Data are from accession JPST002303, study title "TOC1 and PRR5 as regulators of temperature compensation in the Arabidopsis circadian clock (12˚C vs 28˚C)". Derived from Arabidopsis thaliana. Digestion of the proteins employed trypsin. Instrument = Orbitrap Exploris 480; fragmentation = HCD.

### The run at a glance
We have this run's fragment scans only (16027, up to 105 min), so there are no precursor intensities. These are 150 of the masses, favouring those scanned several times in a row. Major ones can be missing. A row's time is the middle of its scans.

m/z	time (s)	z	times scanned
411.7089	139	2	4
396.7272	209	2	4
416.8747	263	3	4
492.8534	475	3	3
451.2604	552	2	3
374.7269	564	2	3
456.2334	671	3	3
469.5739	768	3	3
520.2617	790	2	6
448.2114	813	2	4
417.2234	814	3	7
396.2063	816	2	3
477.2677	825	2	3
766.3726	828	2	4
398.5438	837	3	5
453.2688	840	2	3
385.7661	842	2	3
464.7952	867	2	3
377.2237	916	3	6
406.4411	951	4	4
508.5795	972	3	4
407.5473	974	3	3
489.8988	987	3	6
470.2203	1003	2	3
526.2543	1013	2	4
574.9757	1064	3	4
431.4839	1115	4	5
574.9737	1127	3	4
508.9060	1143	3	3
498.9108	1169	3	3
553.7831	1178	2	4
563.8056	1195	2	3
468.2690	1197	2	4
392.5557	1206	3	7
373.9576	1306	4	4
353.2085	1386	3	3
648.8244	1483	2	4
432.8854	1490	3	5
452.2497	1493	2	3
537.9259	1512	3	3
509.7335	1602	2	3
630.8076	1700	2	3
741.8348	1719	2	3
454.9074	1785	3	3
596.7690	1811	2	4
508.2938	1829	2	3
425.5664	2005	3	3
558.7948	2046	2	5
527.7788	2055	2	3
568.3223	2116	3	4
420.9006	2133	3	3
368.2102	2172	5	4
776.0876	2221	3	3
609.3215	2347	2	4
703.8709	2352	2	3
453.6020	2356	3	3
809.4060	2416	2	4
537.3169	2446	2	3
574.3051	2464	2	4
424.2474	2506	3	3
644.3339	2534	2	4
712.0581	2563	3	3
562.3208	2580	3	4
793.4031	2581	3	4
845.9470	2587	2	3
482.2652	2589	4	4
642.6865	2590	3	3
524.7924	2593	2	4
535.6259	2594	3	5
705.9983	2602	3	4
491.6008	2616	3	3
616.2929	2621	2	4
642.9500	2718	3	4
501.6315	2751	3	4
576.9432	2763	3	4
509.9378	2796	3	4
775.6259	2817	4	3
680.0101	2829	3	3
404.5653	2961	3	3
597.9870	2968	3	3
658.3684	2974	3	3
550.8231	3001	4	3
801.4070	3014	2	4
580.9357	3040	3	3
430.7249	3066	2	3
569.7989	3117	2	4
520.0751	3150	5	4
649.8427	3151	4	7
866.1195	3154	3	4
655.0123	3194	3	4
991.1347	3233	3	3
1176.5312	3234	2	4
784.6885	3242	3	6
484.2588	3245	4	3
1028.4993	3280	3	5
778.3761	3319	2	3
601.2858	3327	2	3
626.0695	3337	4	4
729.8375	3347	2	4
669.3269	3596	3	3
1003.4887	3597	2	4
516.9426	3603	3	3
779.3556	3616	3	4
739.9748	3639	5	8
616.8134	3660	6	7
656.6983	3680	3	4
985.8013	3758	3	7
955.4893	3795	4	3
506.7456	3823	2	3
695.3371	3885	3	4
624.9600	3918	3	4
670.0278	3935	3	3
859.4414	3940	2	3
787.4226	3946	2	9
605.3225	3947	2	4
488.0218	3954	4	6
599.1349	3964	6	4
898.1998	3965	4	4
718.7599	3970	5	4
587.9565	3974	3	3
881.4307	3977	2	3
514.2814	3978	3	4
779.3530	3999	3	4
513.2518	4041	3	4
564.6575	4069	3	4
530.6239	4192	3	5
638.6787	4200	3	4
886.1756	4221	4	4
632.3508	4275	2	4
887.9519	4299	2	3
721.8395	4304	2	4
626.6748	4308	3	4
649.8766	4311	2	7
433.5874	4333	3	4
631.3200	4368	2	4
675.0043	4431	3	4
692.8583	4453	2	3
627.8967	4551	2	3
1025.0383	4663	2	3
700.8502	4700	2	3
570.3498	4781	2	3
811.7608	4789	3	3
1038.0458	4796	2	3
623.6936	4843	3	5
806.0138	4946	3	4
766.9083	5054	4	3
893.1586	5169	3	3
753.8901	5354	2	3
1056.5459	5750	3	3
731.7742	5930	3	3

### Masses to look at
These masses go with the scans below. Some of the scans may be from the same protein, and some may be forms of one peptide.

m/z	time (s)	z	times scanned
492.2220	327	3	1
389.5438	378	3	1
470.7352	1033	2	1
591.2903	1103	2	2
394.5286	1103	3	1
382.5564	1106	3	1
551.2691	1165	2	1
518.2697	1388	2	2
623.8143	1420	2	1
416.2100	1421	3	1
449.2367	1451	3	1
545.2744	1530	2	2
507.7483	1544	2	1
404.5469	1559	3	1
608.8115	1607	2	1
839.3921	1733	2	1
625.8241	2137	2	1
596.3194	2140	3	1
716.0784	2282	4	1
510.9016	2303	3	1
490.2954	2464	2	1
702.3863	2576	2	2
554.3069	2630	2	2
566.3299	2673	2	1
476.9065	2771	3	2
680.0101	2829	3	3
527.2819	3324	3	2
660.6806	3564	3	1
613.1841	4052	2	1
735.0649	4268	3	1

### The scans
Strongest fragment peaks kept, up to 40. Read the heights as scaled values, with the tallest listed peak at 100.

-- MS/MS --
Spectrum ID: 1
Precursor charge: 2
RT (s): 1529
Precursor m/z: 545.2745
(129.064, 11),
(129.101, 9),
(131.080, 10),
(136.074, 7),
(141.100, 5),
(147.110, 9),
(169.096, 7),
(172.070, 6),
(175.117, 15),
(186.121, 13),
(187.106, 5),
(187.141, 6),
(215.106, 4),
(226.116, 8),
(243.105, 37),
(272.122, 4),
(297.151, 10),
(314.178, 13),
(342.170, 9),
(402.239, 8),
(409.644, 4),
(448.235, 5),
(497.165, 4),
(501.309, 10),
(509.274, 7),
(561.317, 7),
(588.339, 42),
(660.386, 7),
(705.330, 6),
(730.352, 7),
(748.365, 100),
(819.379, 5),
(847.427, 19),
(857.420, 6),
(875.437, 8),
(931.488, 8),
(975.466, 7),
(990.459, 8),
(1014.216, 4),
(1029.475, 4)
Annotation: {"y6": 748.365, "y5": 588.339, "b3": 243.105, "y7": 847.427, "y1": 175.117, "a4": 314.178, "b2": 129.064, "y4": 501.309, "b4": 342.170, "y3": 402.239, "internal SV-H2O": 169.096, "y6-H2O": 730.352, "internal GN": 172.070, "internal SV": 187.106}
Candidate: AGNVC[Carbamidomethyl]SVNLR 99%

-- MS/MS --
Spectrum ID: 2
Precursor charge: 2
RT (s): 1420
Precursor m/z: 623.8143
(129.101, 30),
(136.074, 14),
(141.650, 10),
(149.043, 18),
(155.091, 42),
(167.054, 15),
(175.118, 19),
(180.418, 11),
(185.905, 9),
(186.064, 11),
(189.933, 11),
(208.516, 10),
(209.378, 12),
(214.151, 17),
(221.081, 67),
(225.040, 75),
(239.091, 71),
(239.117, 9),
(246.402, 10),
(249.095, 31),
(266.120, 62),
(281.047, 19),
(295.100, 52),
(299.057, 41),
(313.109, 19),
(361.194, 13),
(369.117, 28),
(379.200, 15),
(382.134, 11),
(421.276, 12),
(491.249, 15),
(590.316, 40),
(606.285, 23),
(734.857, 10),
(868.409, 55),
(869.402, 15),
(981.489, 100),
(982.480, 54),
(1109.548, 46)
Annotation: {"y8": 981.489, "b2": 266.120, "y7": 868.409, "y9": 1109.548, "y5": 590.316, "b2-NH3": 249.095, "y1": 175.118, "y4": 491.249, "b3": 379.200, "Y immonium": 136.074, "b3-H2O": 361.194}
Candidate: HQIYDVTQSR 99%

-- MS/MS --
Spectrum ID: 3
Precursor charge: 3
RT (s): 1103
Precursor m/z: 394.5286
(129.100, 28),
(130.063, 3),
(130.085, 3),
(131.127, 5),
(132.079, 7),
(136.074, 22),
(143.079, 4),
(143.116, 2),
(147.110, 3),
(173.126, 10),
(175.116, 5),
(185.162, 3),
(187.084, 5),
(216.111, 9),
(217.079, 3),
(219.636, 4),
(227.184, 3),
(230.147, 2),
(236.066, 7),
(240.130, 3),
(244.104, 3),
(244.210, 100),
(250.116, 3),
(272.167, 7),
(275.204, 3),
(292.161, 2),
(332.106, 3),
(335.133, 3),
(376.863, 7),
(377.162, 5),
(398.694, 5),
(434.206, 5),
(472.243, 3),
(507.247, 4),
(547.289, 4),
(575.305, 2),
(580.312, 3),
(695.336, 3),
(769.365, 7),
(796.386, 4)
Annotation: {"Y immonium": 136.074, "a2": 216.111, "y1": 175.116, "y6++": 398.694, "y6": 796.386, "y5": 695.336, "y4": 580.312, "b2": 244.104}
Candidate: GWAATDNKYR 99%

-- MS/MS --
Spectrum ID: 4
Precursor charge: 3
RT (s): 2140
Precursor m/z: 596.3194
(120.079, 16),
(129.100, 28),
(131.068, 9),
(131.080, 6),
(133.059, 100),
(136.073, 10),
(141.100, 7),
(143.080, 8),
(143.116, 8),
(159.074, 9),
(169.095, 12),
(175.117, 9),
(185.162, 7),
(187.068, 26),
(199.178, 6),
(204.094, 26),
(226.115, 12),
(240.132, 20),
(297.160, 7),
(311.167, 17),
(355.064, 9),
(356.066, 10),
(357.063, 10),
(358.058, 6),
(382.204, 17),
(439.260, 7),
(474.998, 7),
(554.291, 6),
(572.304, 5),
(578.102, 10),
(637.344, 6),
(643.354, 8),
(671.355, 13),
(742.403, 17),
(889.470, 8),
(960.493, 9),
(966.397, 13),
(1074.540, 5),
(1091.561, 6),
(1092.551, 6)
Annotation: {"y1": 133.059, "y2": 204.094, "y2-NH3": 187.068, "internal PAA": 240.132, "internal PAAA": 311.167, "b8": 742.403, "internal PAAAA": 382.204, "F immonium": 120.079, "b7": 671.355, "internal PA": 169.095, "b2": 159.074, "b10": 960.493, "b9": 889.470, "internal AA": 143.080, "internal PA-CO": 141.100, "a2": 131.080, "b6-H2O": 554.291, "b11": 1074.540, "b6": 572.304}
Candidate: ASIDKGVAFANKPAAAAAN 90%

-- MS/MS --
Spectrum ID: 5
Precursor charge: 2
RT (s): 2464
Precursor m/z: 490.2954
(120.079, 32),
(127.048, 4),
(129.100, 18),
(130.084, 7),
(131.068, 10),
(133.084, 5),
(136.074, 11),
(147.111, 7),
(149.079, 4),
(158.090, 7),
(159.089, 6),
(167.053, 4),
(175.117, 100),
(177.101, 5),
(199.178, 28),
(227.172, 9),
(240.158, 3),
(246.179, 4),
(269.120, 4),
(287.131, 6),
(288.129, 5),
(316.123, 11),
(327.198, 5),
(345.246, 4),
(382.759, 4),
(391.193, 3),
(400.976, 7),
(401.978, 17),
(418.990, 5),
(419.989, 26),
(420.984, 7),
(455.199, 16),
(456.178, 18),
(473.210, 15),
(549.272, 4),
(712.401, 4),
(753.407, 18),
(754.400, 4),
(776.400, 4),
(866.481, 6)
Annotation: {"a2": 199.178, "y7": 753.407, "y1-H2O": 129.100, "Y immonium": 136.074, "b2": 227.172, "y1": 147.111, "y1-NH3": 130.084, "y8": 866.481, "y3": 345.246, "y2": 246.179}
Candidate: LLASYSVVK 99%

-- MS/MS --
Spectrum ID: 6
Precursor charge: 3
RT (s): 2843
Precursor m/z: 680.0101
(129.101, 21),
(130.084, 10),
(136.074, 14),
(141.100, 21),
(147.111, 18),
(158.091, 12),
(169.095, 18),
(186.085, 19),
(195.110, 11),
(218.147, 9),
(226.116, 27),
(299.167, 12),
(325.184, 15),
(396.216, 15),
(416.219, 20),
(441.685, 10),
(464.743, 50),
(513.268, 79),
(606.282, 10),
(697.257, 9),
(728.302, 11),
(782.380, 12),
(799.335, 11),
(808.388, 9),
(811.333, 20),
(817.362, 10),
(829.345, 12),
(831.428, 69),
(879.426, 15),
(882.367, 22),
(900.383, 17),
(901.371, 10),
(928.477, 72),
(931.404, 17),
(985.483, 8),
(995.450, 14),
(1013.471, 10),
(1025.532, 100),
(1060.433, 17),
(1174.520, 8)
Annotation: {"b9": 1025.532, "b9++": 513.268, "b8": 928.477, "b8++": 464.743, "y7-H2O": 882.367, "y1-H2O": 129.101, "y1": 147.111, "y7": 900.383, "internal PIN": 325.184, "y8-H2O": 995.450, "b7-H2O": 782.380, "y8": 1013.471, "y1-NH3": 130.084}
Candidate: GDLSIWQKPINHVEC[Carbamidomethyl]NK 85%

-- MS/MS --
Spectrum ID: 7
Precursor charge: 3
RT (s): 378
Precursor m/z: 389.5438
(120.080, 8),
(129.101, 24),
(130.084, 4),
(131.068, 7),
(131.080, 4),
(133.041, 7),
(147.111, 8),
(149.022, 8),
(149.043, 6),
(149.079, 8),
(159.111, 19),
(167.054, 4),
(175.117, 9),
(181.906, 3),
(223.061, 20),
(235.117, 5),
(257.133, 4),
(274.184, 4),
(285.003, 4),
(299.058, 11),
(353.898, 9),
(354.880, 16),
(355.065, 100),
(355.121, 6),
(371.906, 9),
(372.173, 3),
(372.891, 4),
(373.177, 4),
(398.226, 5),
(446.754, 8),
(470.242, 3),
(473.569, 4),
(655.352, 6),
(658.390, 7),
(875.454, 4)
Annotation: no assignments
Candidate: no reliable match

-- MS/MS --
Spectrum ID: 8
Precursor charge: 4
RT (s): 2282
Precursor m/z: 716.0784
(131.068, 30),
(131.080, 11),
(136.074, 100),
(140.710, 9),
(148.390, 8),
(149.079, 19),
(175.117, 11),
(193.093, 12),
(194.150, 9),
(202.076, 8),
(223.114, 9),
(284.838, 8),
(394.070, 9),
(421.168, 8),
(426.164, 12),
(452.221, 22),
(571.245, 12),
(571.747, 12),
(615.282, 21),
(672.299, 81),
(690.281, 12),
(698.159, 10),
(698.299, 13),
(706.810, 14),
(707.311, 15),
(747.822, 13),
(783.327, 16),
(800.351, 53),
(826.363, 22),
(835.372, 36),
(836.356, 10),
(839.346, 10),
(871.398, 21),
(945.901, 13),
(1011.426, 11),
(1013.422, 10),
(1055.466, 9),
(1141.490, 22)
Annotation: {"Y immonium": 136.074, "y5": 672.299, "b16++": 835.372, "b10": 1141.490, "y3": 452.221, "b16-H2O++": 826.363, "y7": 871.398, "y4": 615.282, "y6-NH3": 783.327, "b13++ iso1": 707.311, "b13++": 706.810, "b14-NH3++": 747.822, "b13-NH3++": 698.299, "b10++ iso1": 571.747, "b6": 690.281, "b4": 426.164, "b10++": 571.245, "y1": 175.117}
Candidate: SNSHYTSVHQPSSVTGYGTAQGYYNR 90%

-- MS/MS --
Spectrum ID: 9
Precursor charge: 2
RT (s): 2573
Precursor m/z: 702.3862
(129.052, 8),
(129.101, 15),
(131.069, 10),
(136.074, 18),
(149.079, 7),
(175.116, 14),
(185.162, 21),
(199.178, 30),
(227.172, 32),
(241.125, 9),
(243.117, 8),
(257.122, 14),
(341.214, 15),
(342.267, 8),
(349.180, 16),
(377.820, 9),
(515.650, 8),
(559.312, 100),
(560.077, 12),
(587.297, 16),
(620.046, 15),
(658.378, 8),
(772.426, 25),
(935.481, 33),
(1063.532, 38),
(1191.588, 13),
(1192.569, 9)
Annotation: {"y5": 559.312, "y9": 1063.532, "y8": 935.481, "y7": 772.426, "a2": 185.162, "Y immonium": 136.074, "y3": 349.180, "y10-H2O++": 587.297, "b3": 341.214, "y1": 175.116, "internal QQ": 257.122, "y10": 1191.588, "y6": 658.378}
Candidate: VLQQYNVPISSR 99%

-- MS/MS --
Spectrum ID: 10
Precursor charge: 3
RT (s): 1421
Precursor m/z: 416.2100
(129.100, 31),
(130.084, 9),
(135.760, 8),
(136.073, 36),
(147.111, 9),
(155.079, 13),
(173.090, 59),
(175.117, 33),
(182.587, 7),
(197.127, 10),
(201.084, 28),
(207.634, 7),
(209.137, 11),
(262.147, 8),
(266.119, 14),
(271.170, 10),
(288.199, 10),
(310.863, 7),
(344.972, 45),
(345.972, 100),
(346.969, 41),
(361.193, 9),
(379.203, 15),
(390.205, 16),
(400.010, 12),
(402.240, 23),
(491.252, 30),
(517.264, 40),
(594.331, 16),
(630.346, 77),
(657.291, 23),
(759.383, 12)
The same neutral mass as scan 2, at another charge and at about the same time. Recurring here: scan 2's b2, b3, y1 and y4.
Annotation: {"Y immonium": 136.073, "y1": 175.117, "y4": 491.252, "b5": 657.291, "y3": 390.205, "b3": 379.203, "b2": 266.119, "b3-H2O": 361.193, "y2": 262.147}
Candidate: HQIYDVTQSR 99%

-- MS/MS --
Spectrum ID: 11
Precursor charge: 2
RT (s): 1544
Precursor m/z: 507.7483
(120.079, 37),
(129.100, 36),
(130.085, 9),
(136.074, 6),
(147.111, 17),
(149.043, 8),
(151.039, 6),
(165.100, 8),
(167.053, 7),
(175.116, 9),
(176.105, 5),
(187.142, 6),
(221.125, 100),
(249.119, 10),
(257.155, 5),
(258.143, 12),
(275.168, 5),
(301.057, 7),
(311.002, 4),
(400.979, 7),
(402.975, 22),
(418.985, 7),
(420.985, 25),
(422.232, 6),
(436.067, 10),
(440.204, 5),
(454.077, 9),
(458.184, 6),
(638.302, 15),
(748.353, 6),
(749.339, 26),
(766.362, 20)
Annotation: {"a2": 221.125, "F immonium": 120.079, "y1-H2O": 129.100, "y6-NH3": 749.339, "y6": 766.362, "y1": 147.111, "y5": 638.302, "y2-NH3": 258.143, "b2": 249.119, "y1-NH3": 130.085, "y6-H2O": 748.353, "y3": 422.232, "y2-H2O": 257.155, "y2": 275.168}
Candidate: TFQESFQK 99%

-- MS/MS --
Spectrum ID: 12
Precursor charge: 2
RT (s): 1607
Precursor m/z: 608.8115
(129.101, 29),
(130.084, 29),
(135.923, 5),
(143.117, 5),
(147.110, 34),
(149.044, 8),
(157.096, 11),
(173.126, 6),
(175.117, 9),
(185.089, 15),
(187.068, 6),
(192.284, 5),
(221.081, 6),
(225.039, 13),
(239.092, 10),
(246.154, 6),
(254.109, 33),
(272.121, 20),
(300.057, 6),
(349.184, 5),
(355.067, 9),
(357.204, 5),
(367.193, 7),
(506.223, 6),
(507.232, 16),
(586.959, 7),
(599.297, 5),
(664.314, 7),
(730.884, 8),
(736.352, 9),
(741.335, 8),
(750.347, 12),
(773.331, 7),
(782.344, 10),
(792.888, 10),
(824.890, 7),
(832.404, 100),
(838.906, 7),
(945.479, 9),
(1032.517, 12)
Annotation: {"y8": 832.404, "b3-H2O": 254.109, "b3": 272.121, "b2": 185.089, "y10": 1032.517, "a2": 157.096, "y9": 945.479, "y1": 175.117, "y6": 664.314, "b4-H2O": 367.193, "y2": 246.154}
Candidate: SPSLPATTSEAR 99%

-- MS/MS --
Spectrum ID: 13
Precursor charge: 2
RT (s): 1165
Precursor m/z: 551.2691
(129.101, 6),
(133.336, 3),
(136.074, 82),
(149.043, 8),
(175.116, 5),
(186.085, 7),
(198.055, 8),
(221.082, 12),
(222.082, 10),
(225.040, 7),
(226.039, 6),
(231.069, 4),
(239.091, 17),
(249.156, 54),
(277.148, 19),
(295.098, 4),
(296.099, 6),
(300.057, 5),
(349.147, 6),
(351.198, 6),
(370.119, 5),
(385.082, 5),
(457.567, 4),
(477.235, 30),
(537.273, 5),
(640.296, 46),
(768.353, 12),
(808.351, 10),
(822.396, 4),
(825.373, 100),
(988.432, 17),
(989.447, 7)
Annotation: {"y8": 825.373, "Y immonium": 136.074, "a2": 249.156, "y6": 640.296, "y5": 477.235, "b2": 277.148, "y9": 988.432, "y7": 768.353, "y8-NH3": 808.351, "internal GQ": 186.085, "internal YGQ": 349.147, "y1": 175.116}
Candidate: LYGQYGSTGR 99%

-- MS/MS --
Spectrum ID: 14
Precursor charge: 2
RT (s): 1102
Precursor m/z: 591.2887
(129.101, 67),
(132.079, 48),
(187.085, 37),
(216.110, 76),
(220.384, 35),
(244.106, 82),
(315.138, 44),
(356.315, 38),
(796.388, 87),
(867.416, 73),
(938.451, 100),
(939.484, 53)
Annotation: {"y8": 938.451, "y6": 796.388, "b2": 244.106, "a2": 216.110, "y7": 867.416}
Candidate: GWAATDNKYR 90%

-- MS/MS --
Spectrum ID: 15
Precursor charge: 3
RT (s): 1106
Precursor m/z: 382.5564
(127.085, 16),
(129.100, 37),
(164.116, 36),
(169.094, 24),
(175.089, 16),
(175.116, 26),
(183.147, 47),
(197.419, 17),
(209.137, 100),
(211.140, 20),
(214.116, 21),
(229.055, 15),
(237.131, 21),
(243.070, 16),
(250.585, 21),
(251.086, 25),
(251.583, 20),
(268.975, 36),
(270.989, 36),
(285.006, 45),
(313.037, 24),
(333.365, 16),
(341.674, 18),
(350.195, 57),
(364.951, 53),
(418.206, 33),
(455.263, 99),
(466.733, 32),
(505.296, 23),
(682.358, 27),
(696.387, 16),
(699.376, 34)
Annotation: {"a2": 209.137, "y8++": 455.263, "y6++": 350.195, "y6": 699.376, "y6-NH3": 682.358, "y1": 175.116, "b2": 237.131, "y6-NH3++": 341.674}
Candidate: HVPIPSRPSR 90%

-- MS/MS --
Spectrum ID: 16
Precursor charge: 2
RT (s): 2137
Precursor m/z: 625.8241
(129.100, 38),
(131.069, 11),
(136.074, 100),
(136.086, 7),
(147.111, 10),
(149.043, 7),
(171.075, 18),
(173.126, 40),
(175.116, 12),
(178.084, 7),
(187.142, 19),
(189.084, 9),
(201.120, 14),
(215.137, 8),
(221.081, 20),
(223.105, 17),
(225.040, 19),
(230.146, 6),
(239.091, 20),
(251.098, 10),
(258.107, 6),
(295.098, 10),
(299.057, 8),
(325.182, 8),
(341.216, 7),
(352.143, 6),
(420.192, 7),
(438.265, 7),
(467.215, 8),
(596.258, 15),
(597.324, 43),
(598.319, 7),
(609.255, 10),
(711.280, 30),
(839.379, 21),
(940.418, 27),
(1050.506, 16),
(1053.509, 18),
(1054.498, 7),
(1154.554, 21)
Annotation: {"a2": 173.126, "y9": 1050.506, "b2": 201.120, "y1": 147.111, "y5": 609.255, "y2-H2O": 230.146}
Candidate: TVSLQLSC[Carbamidomethyl]NTK 90%

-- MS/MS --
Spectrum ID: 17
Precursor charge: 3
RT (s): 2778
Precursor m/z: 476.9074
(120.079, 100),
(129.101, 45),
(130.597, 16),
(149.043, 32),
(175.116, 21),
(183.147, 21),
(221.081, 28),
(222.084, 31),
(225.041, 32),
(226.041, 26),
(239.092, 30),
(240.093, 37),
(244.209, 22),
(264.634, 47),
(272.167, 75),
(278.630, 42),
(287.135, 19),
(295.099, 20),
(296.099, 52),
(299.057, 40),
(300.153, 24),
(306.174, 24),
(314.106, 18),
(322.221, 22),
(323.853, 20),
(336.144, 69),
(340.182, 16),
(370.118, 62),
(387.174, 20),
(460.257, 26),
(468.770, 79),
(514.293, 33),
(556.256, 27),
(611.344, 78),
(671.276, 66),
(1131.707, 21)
Annotation: {"F immonium": 120.079, "y5": 611.344, "y2": 272.167, "b5++": 336.144, "b5": 671.276, "b4++": 278.630, "y4": 514.293, "b4": 556.256, "y5++": 306.174, "y1": 175.116, "internal PLE": 340.182}
Candidate: DRFHDFPLEPR 99%

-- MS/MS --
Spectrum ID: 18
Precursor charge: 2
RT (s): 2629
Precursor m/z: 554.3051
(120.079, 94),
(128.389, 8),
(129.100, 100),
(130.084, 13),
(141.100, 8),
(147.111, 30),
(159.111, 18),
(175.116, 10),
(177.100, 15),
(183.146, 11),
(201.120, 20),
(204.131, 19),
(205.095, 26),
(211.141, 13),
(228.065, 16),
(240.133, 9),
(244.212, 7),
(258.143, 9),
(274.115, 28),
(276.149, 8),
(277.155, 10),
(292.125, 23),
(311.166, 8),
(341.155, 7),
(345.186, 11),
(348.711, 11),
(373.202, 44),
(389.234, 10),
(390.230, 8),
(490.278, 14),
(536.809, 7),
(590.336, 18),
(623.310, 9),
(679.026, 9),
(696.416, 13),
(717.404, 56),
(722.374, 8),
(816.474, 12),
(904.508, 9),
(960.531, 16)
Annotation: {"y1-H2O": 129.100, "F immonium": 120.079, "y7": 717.404, "y1": 147.111, "b3-H2O": 274.115, "b2": 205.095, "b3": 292.125, "internal VT": 201.120, "y10": 960.531, "a2": 177.100, "y4": 490.278, "y1-NH3": 130.084, "y8": 816.474, "y3": 389.234, "y2-H2O": 258.143, "y2": 276.149}
Candidate: FGSVGAVTLEK 99%
Apparently also in the isolation window: DLKEHVIKPIIPEK [z=3] - y3 373.202, b5 623.310, y6 696.416, b6 722.374

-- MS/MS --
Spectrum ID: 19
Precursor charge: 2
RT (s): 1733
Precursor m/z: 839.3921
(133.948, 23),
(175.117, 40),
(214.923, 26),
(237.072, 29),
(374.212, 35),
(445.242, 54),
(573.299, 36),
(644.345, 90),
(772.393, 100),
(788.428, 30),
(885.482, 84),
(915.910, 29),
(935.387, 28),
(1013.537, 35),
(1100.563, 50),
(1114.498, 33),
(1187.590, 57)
Annotation: {"y7": 772.393, "y6": 644.345, "y8": 885.482, "y11": 1187.590, "y4": 445.242, "y10": 1100.563, "y1": 175.117, "y5": 573.299, "y3": 374.212, "y9": 1013.537}
Candidate: IDDM[Oxidation]SSQLQAQAAQR 99%

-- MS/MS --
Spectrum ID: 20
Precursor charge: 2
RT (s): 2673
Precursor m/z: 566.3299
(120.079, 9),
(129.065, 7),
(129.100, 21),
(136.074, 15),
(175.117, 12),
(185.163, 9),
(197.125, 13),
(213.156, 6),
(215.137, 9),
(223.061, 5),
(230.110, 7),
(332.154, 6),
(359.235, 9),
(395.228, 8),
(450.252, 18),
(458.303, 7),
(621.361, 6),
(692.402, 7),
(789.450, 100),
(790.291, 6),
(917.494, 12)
Annotation: {"y7": 789.450, "Y immonium": 136.074, "b2-H2O": 197.125, "y1": 175.117, "y3": 359.235, "b2": 215.137, "y7++": 395.228, "y4": 458.303, "internal TQ": 230.110, "y6": 692.402, "y5": 621.361, "internal PAY": 332.154}
Candidate: LTQPAYVALR 99%

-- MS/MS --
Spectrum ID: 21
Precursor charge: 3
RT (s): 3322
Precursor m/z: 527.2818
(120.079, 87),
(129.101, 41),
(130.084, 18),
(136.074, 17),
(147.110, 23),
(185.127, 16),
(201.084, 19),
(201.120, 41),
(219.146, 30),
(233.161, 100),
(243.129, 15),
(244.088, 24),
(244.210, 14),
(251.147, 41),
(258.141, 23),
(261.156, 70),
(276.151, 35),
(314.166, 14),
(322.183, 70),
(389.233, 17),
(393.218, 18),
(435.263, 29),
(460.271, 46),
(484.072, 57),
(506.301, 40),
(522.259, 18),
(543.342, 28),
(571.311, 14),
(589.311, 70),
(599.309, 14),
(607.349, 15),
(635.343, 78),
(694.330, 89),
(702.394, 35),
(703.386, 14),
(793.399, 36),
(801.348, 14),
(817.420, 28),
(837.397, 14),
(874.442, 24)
Annotation: {"b6": 635.343, "y5": 589.311, "b3": 322.183, "y4": 460.271, "b2": 251.147, "y1-H2O": 129.101, "b5": 506.301, "y2": 276.151, "y6": 702.394, "b4": 435.263, "y7": 817.420, "internal AGD": 244.088, "y8": 874.442, "y1": 147.110, "y2-H2O": 258.141, "internal AE": 201.084, "internal HALA": 393.218, "y1-NH3": 130.084, "y3": 389.233, "internal AL": 185.127, "internal IE": 243.129, "a6": 607.349, "internal LAE": 314.166}
Candidate: IHALAEAGDIEALEK 99%

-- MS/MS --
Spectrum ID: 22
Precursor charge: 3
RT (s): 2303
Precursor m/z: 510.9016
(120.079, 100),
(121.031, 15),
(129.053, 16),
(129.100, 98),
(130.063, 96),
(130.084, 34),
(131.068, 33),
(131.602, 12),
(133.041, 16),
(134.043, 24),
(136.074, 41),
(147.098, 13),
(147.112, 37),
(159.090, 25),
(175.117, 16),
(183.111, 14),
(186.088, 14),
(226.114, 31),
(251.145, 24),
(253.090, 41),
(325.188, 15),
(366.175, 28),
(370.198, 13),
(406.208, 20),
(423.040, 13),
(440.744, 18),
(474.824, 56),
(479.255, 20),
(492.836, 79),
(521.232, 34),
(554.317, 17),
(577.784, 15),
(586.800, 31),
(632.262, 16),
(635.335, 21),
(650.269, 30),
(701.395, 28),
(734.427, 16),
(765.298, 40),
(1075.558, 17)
Annotation: {"y1-H2O": 129.100, "y6": 765.298, "y1": 147.112, "y4": 521.232, "y1-NH3": 130.084, "y5": 650.269, "internal LHD": 366.175, "W immonium": 159.090, "b4": 479.255, "y3": 406.208, "y5-H2O": 632.262, "C(cam) immonium": 133.041}
Candidate: ILHDWTDEDC[Carbamidomethyl]VK 99%

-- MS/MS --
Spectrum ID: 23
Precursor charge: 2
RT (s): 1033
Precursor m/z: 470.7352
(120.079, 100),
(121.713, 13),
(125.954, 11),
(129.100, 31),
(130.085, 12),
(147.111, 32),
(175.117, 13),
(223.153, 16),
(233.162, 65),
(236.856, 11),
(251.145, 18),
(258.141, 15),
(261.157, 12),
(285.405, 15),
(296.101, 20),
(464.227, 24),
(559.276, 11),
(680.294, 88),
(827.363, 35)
Annotation: no assignments
Candidate: unknown

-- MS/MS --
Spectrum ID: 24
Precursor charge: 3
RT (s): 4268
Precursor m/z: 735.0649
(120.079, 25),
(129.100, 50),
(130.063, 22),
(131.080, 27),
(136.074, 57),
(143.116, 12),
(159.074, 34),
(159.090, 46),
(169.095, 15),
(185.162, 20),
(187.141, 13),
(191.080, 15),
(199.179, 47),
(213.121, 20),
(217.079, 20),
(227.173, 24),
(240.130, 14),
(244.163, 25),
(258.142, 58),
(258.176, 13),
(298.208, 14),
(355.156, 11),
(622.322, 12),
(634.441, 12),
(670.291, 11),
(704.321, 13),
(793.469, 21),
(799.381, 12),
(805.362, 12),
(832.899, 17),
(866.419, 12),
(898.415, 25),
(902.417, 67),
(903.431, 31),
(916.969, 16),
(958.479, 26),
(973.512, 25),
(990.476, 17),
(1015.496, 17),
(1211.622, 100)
Annotation: {"y12": 1211.622, "y9": 902.417, "b3": 258.142, "b2": 159.074, "a2": 131.080, "y19++": 973.512, "y10": 1015.496, "y18++": 916.969, "b3-H2O": 240.130, "y7": 704.321, "y8": 805.362}
Candidate: SAVLNSLIGHPVLPTGENGATR 90%

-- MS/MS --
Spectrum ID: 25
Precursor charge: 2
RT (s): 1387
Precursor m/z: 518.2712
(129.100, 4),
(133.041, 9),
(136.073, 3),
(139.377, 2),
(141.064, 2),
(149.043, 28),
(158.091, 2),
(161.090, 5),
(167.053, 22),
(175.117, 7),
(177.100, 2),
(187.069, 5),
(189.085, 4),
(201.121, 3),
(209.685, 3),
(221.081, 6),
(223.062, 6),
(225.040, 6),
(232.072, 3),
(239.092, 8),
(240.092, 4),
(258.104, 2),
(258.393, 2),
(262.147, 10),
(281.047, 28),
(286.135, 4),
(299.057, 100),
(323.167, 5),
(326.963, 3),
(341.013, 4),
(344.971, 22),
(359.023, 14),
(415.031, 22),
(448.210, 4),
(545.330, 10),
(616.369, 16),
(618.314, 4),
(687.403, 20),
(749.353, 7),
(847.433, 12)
Annotation: {"y7": 687.403, "y6": 616.369, "y8": 847.433, "y5": 545.330, "C(cam) immonium": 133.041, "y1": 175.117, "a2": 161.090, "b2": 189.085, "y1-NH3": 158.091}
Candidate: TSC[Carbamidomethyl]AASLAVR 90%

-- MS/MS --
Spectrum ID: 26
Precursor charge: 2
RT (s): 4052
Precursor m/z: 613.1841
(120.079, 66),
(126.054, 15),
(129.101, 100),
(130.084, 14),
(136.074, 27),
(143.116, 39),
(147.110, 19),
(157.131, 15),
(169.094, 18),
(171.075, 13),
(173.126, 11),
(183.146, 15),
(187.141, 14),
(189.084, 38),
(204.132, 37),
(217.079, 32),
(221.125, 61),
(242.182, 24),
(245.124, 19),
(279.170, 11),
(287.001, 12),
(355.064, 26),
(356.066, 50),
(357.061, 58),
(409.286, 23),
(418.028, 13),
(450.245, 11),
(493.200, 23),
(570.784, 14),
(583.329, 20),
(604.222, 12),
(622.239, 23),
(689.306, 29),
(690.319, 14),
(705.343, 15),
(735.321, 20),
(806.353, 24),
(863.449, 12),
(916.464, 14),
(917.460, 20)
Annotation: no assignments
Candidate: no reliable match

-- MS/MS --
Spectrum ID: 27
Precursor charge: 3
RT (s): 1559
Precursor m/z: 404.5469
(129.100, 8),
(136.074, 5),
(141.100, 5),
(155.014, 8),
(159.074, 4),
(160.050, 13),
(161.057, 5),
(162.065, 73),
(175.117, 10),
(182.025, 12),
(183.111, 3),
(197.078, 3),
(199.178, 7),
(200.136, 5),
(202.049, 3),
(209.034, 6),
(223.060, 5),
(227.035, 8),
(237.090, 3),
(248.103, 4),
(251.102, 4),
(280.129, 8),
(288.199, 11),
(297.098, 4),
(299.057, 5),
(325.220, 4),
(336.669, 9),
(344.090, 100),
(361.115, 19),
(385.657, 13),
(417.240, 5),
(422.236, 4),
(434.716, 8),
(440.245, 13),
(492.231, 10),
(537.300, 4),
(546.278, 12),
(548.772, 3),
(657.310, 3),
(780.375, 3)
Annotation: {"b4": 440.245, "y4": 546.278, "y2": 288.199, "y1": 175.117, "y3": 417.240, "b5": 537.300, "b3": 325.220, "b4-H2O": 422.236, "y5-H2O": 657.310}
Candidate: KPVDPEEELR 99%

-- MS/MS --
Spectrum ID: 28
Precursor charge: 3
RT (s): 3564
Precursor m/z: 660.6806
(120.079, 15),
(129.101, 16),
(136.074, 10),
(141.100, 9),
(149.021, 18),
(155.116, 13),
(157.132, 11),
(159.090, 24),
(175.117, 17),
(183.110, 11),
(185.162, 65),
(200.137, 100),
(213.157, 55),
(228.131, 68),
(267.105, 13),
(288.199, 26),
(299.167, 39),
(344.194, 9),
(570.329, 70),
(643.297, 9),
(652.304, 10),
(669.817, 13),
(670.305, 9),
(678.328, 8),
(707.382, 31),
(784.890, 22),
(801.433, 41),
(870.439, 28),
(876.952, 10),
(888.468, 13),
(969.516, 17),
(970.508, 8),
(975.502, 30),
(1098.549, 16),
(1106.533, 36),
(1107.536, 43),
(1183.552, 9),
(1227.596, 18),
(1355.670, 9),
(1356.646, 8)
Annotation: {"a2": 200.137, "y5": 570.329, "b2": 228.131, "b3": 299.167, "y6": 707.382, "y7": 870.439, "y2": 288.199, "y14++": 784.890, "y10": 1227.596, "y1": 175.117, "y8": 969.516, "y9": 1098.549, "y11-NH3++": 669.817, "Y immonium": 136.074, "y16++": 876.952, "y11": 1355.670, "y11++": 678.328}
Candidate: NIAIGGVQEEVYHPNALR 99%
Apparently also in the isolation window: VIMSSPLSTDLR [z=2] - b2 213.157, b3 344.194, y7 801.433, y8 888.468, y9 975.502, y10 1106.533

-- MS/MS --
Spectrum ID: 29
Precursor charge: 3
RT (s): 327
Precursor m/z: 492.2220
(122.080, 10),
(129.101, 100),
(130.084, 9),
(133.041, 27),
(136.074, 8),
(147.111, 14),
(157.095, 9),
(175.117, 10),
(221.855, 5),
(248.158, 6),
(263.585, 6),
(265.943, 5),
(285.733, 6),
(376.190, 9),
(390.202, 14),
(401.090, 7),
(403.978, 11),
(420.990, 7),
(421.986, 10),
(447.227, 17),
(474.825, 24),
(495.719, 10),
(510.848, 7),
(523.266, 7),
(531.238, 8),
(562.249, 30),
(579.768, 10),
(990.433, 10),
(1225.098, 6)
Annotation: {"a2": 129.101, "C(cam) immonium": 133.041, "y1": 147.111, "y11++": 579.768, "y9": 990.433, "y9++": 495.719, "b2": 157.095, "y1-NH3": 130.084, "y10++": 531.238, "y5": 523.266, "y2": 248.158}
Candidate: GVC[Carbamidomethyl]PAHNTDSTSTK 99%

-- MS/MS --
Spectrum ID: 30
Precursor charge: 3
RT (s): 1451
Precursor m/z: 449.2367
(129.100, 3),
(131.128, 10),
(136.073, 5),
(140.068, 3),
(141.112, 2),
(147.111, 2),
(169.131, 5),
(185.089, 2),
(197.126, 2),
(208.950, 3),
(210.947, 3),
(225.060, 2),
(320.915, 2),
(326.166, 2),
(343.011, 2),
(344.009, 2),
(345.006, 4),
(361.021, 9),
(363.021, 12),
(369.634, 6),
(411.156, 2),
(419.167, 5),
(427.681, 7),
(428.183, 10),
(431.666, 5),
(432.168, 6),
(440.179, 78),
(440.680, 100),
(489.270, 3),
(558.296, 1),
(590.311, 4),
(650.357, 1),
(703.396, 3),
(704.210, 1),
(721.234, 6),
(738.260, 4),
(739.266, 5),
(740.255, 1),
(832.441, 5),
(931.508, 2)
Annotation: {"y7": 832.441, "y5": 590.311, "y1-H2O": 129.100, "y6": 703.396, "y4": 489.270, "y1": 147.111, "y8": 931.508, "y10++": 558.296}
Candidate: ETSPVELTGERK 90%

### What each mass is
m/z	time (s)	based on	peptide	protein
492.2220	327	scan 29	GVC[Carbamidomethyl]PAHNTDSTSTK	hypothetical protein (A0A7G2F7D7)
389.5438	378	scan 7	not assigned	-
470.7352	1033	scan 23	not assigned	-
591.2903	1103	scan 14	GWAATDNKYR	ECT2
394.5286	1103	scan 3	GWAATDNKYR	ECT2
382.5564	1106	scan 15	HVPIPSRPSR	PP2AB1
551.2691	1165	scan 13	LYGQYGSTGR	ECT2
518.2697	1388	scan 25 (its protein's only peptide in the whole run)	TSC[Carbamidomethyl]AASLAVR	GET3B (rests on one peptide)
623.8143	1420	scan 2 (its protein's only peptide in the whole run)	HQIYDVTQSR	MSBP1 (rests on one peptide)
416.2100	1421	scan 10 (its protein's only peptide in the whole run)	HQIYDVTQSR	MSBP1 (rests on one peptide)
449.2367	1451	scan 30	ETSPVELTGERK	ERD7
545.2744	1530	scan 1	AGNVC[Carbamidomethyl]SVNLR	hypothetical protein (A0A7G2F7D7)
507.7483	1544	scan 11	TFQESFQK	CARB
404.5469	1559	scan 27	KPVDPEEELR	DRP2B
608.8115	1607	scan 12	SPSLPATTSEAR	hypothetical protein (A0A7G2F7D7)
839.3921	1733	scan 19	IDDM[Oxidation]SSQLQAQAAQR	At4g10480
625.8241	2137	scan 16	TVSLQLSC[Carbamidomethyl]NTK	hypothetical protein (A0A7G2F7D7)
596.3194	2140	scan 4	ASIDKGVAFANKPAAAAAN	At3g47520
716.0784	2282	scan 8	SNSHYTSVHQPSSVTGYGTAQGYYNR	ECT2
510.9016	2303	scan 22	ILHDWTDEDC[Carbamidomethyl]VK	IGMT4 (or a close relative)
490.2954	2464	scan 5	LLASYSVVK	IGMT4
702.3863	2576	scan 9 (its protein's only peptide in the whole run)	VLQQYNVPISSR	GRXS15 (rests on one peptide)
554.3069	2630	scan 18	FGSVGAVTLEK	Protein RETICULATA-RELATED 1, chloroplastic (A0A654G4D5)
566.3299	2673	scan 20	LTQPAYVALR	F15G16.210
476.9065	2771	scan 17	DRFHDFPLEPR	hypothetical protein (A0A7G2F7D7)
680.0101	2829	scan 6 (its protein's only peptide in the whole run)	GDLSIWQKPINHVEC[Carbamidomethyl]NK	At1g33170 (rests on one peptide)
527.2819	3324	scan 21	IHALAEAGDIEALEK	G-patch domain-containing protein (Q9FNN4)
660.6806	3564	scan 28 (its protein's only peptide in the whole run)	NIAIGGVQEEVYHPNALR	TIP1-2 (rests on one peptide)
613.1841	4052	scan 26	not assigned	-
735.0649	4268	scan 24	SAVLNSLIGHPVLPTGENGATR	DRP2B (or a close relative)

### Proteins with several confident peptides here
- Scans 1, 12, 16, 17 and 29: 5 peptides of hypothetical protein (AT9943_LOCUS19050, A0A7G2F7D7). These scans cover residues 184-194, 215-228, 327-348 and 751-761 of its 1323 residues.
- Scans 3, 8, 13 and 14: 3 peptides of YTH domain-containing protein ECT2 (ECT2, Q9LJE5). These scans cover residues 292-317, 323-332 and 350-359 of its 667 residues.
- Scans 5 and 22: 2 peptides of Indole glucosinolate O-methyltransferase 4 (IGMT4, Q9LPU8). These scans cover residues 93-101 and 276-287 of its 373 residues. 1 of the peptides could also come from a close relative.
- Scans 24 and 27: 2 peptides of Dynamin-2B (DRP2B, Q9LQ55). These scans cover residues 52-73 and 729-738 of its 920 residues. 1 of the peptides could also come from a close relative.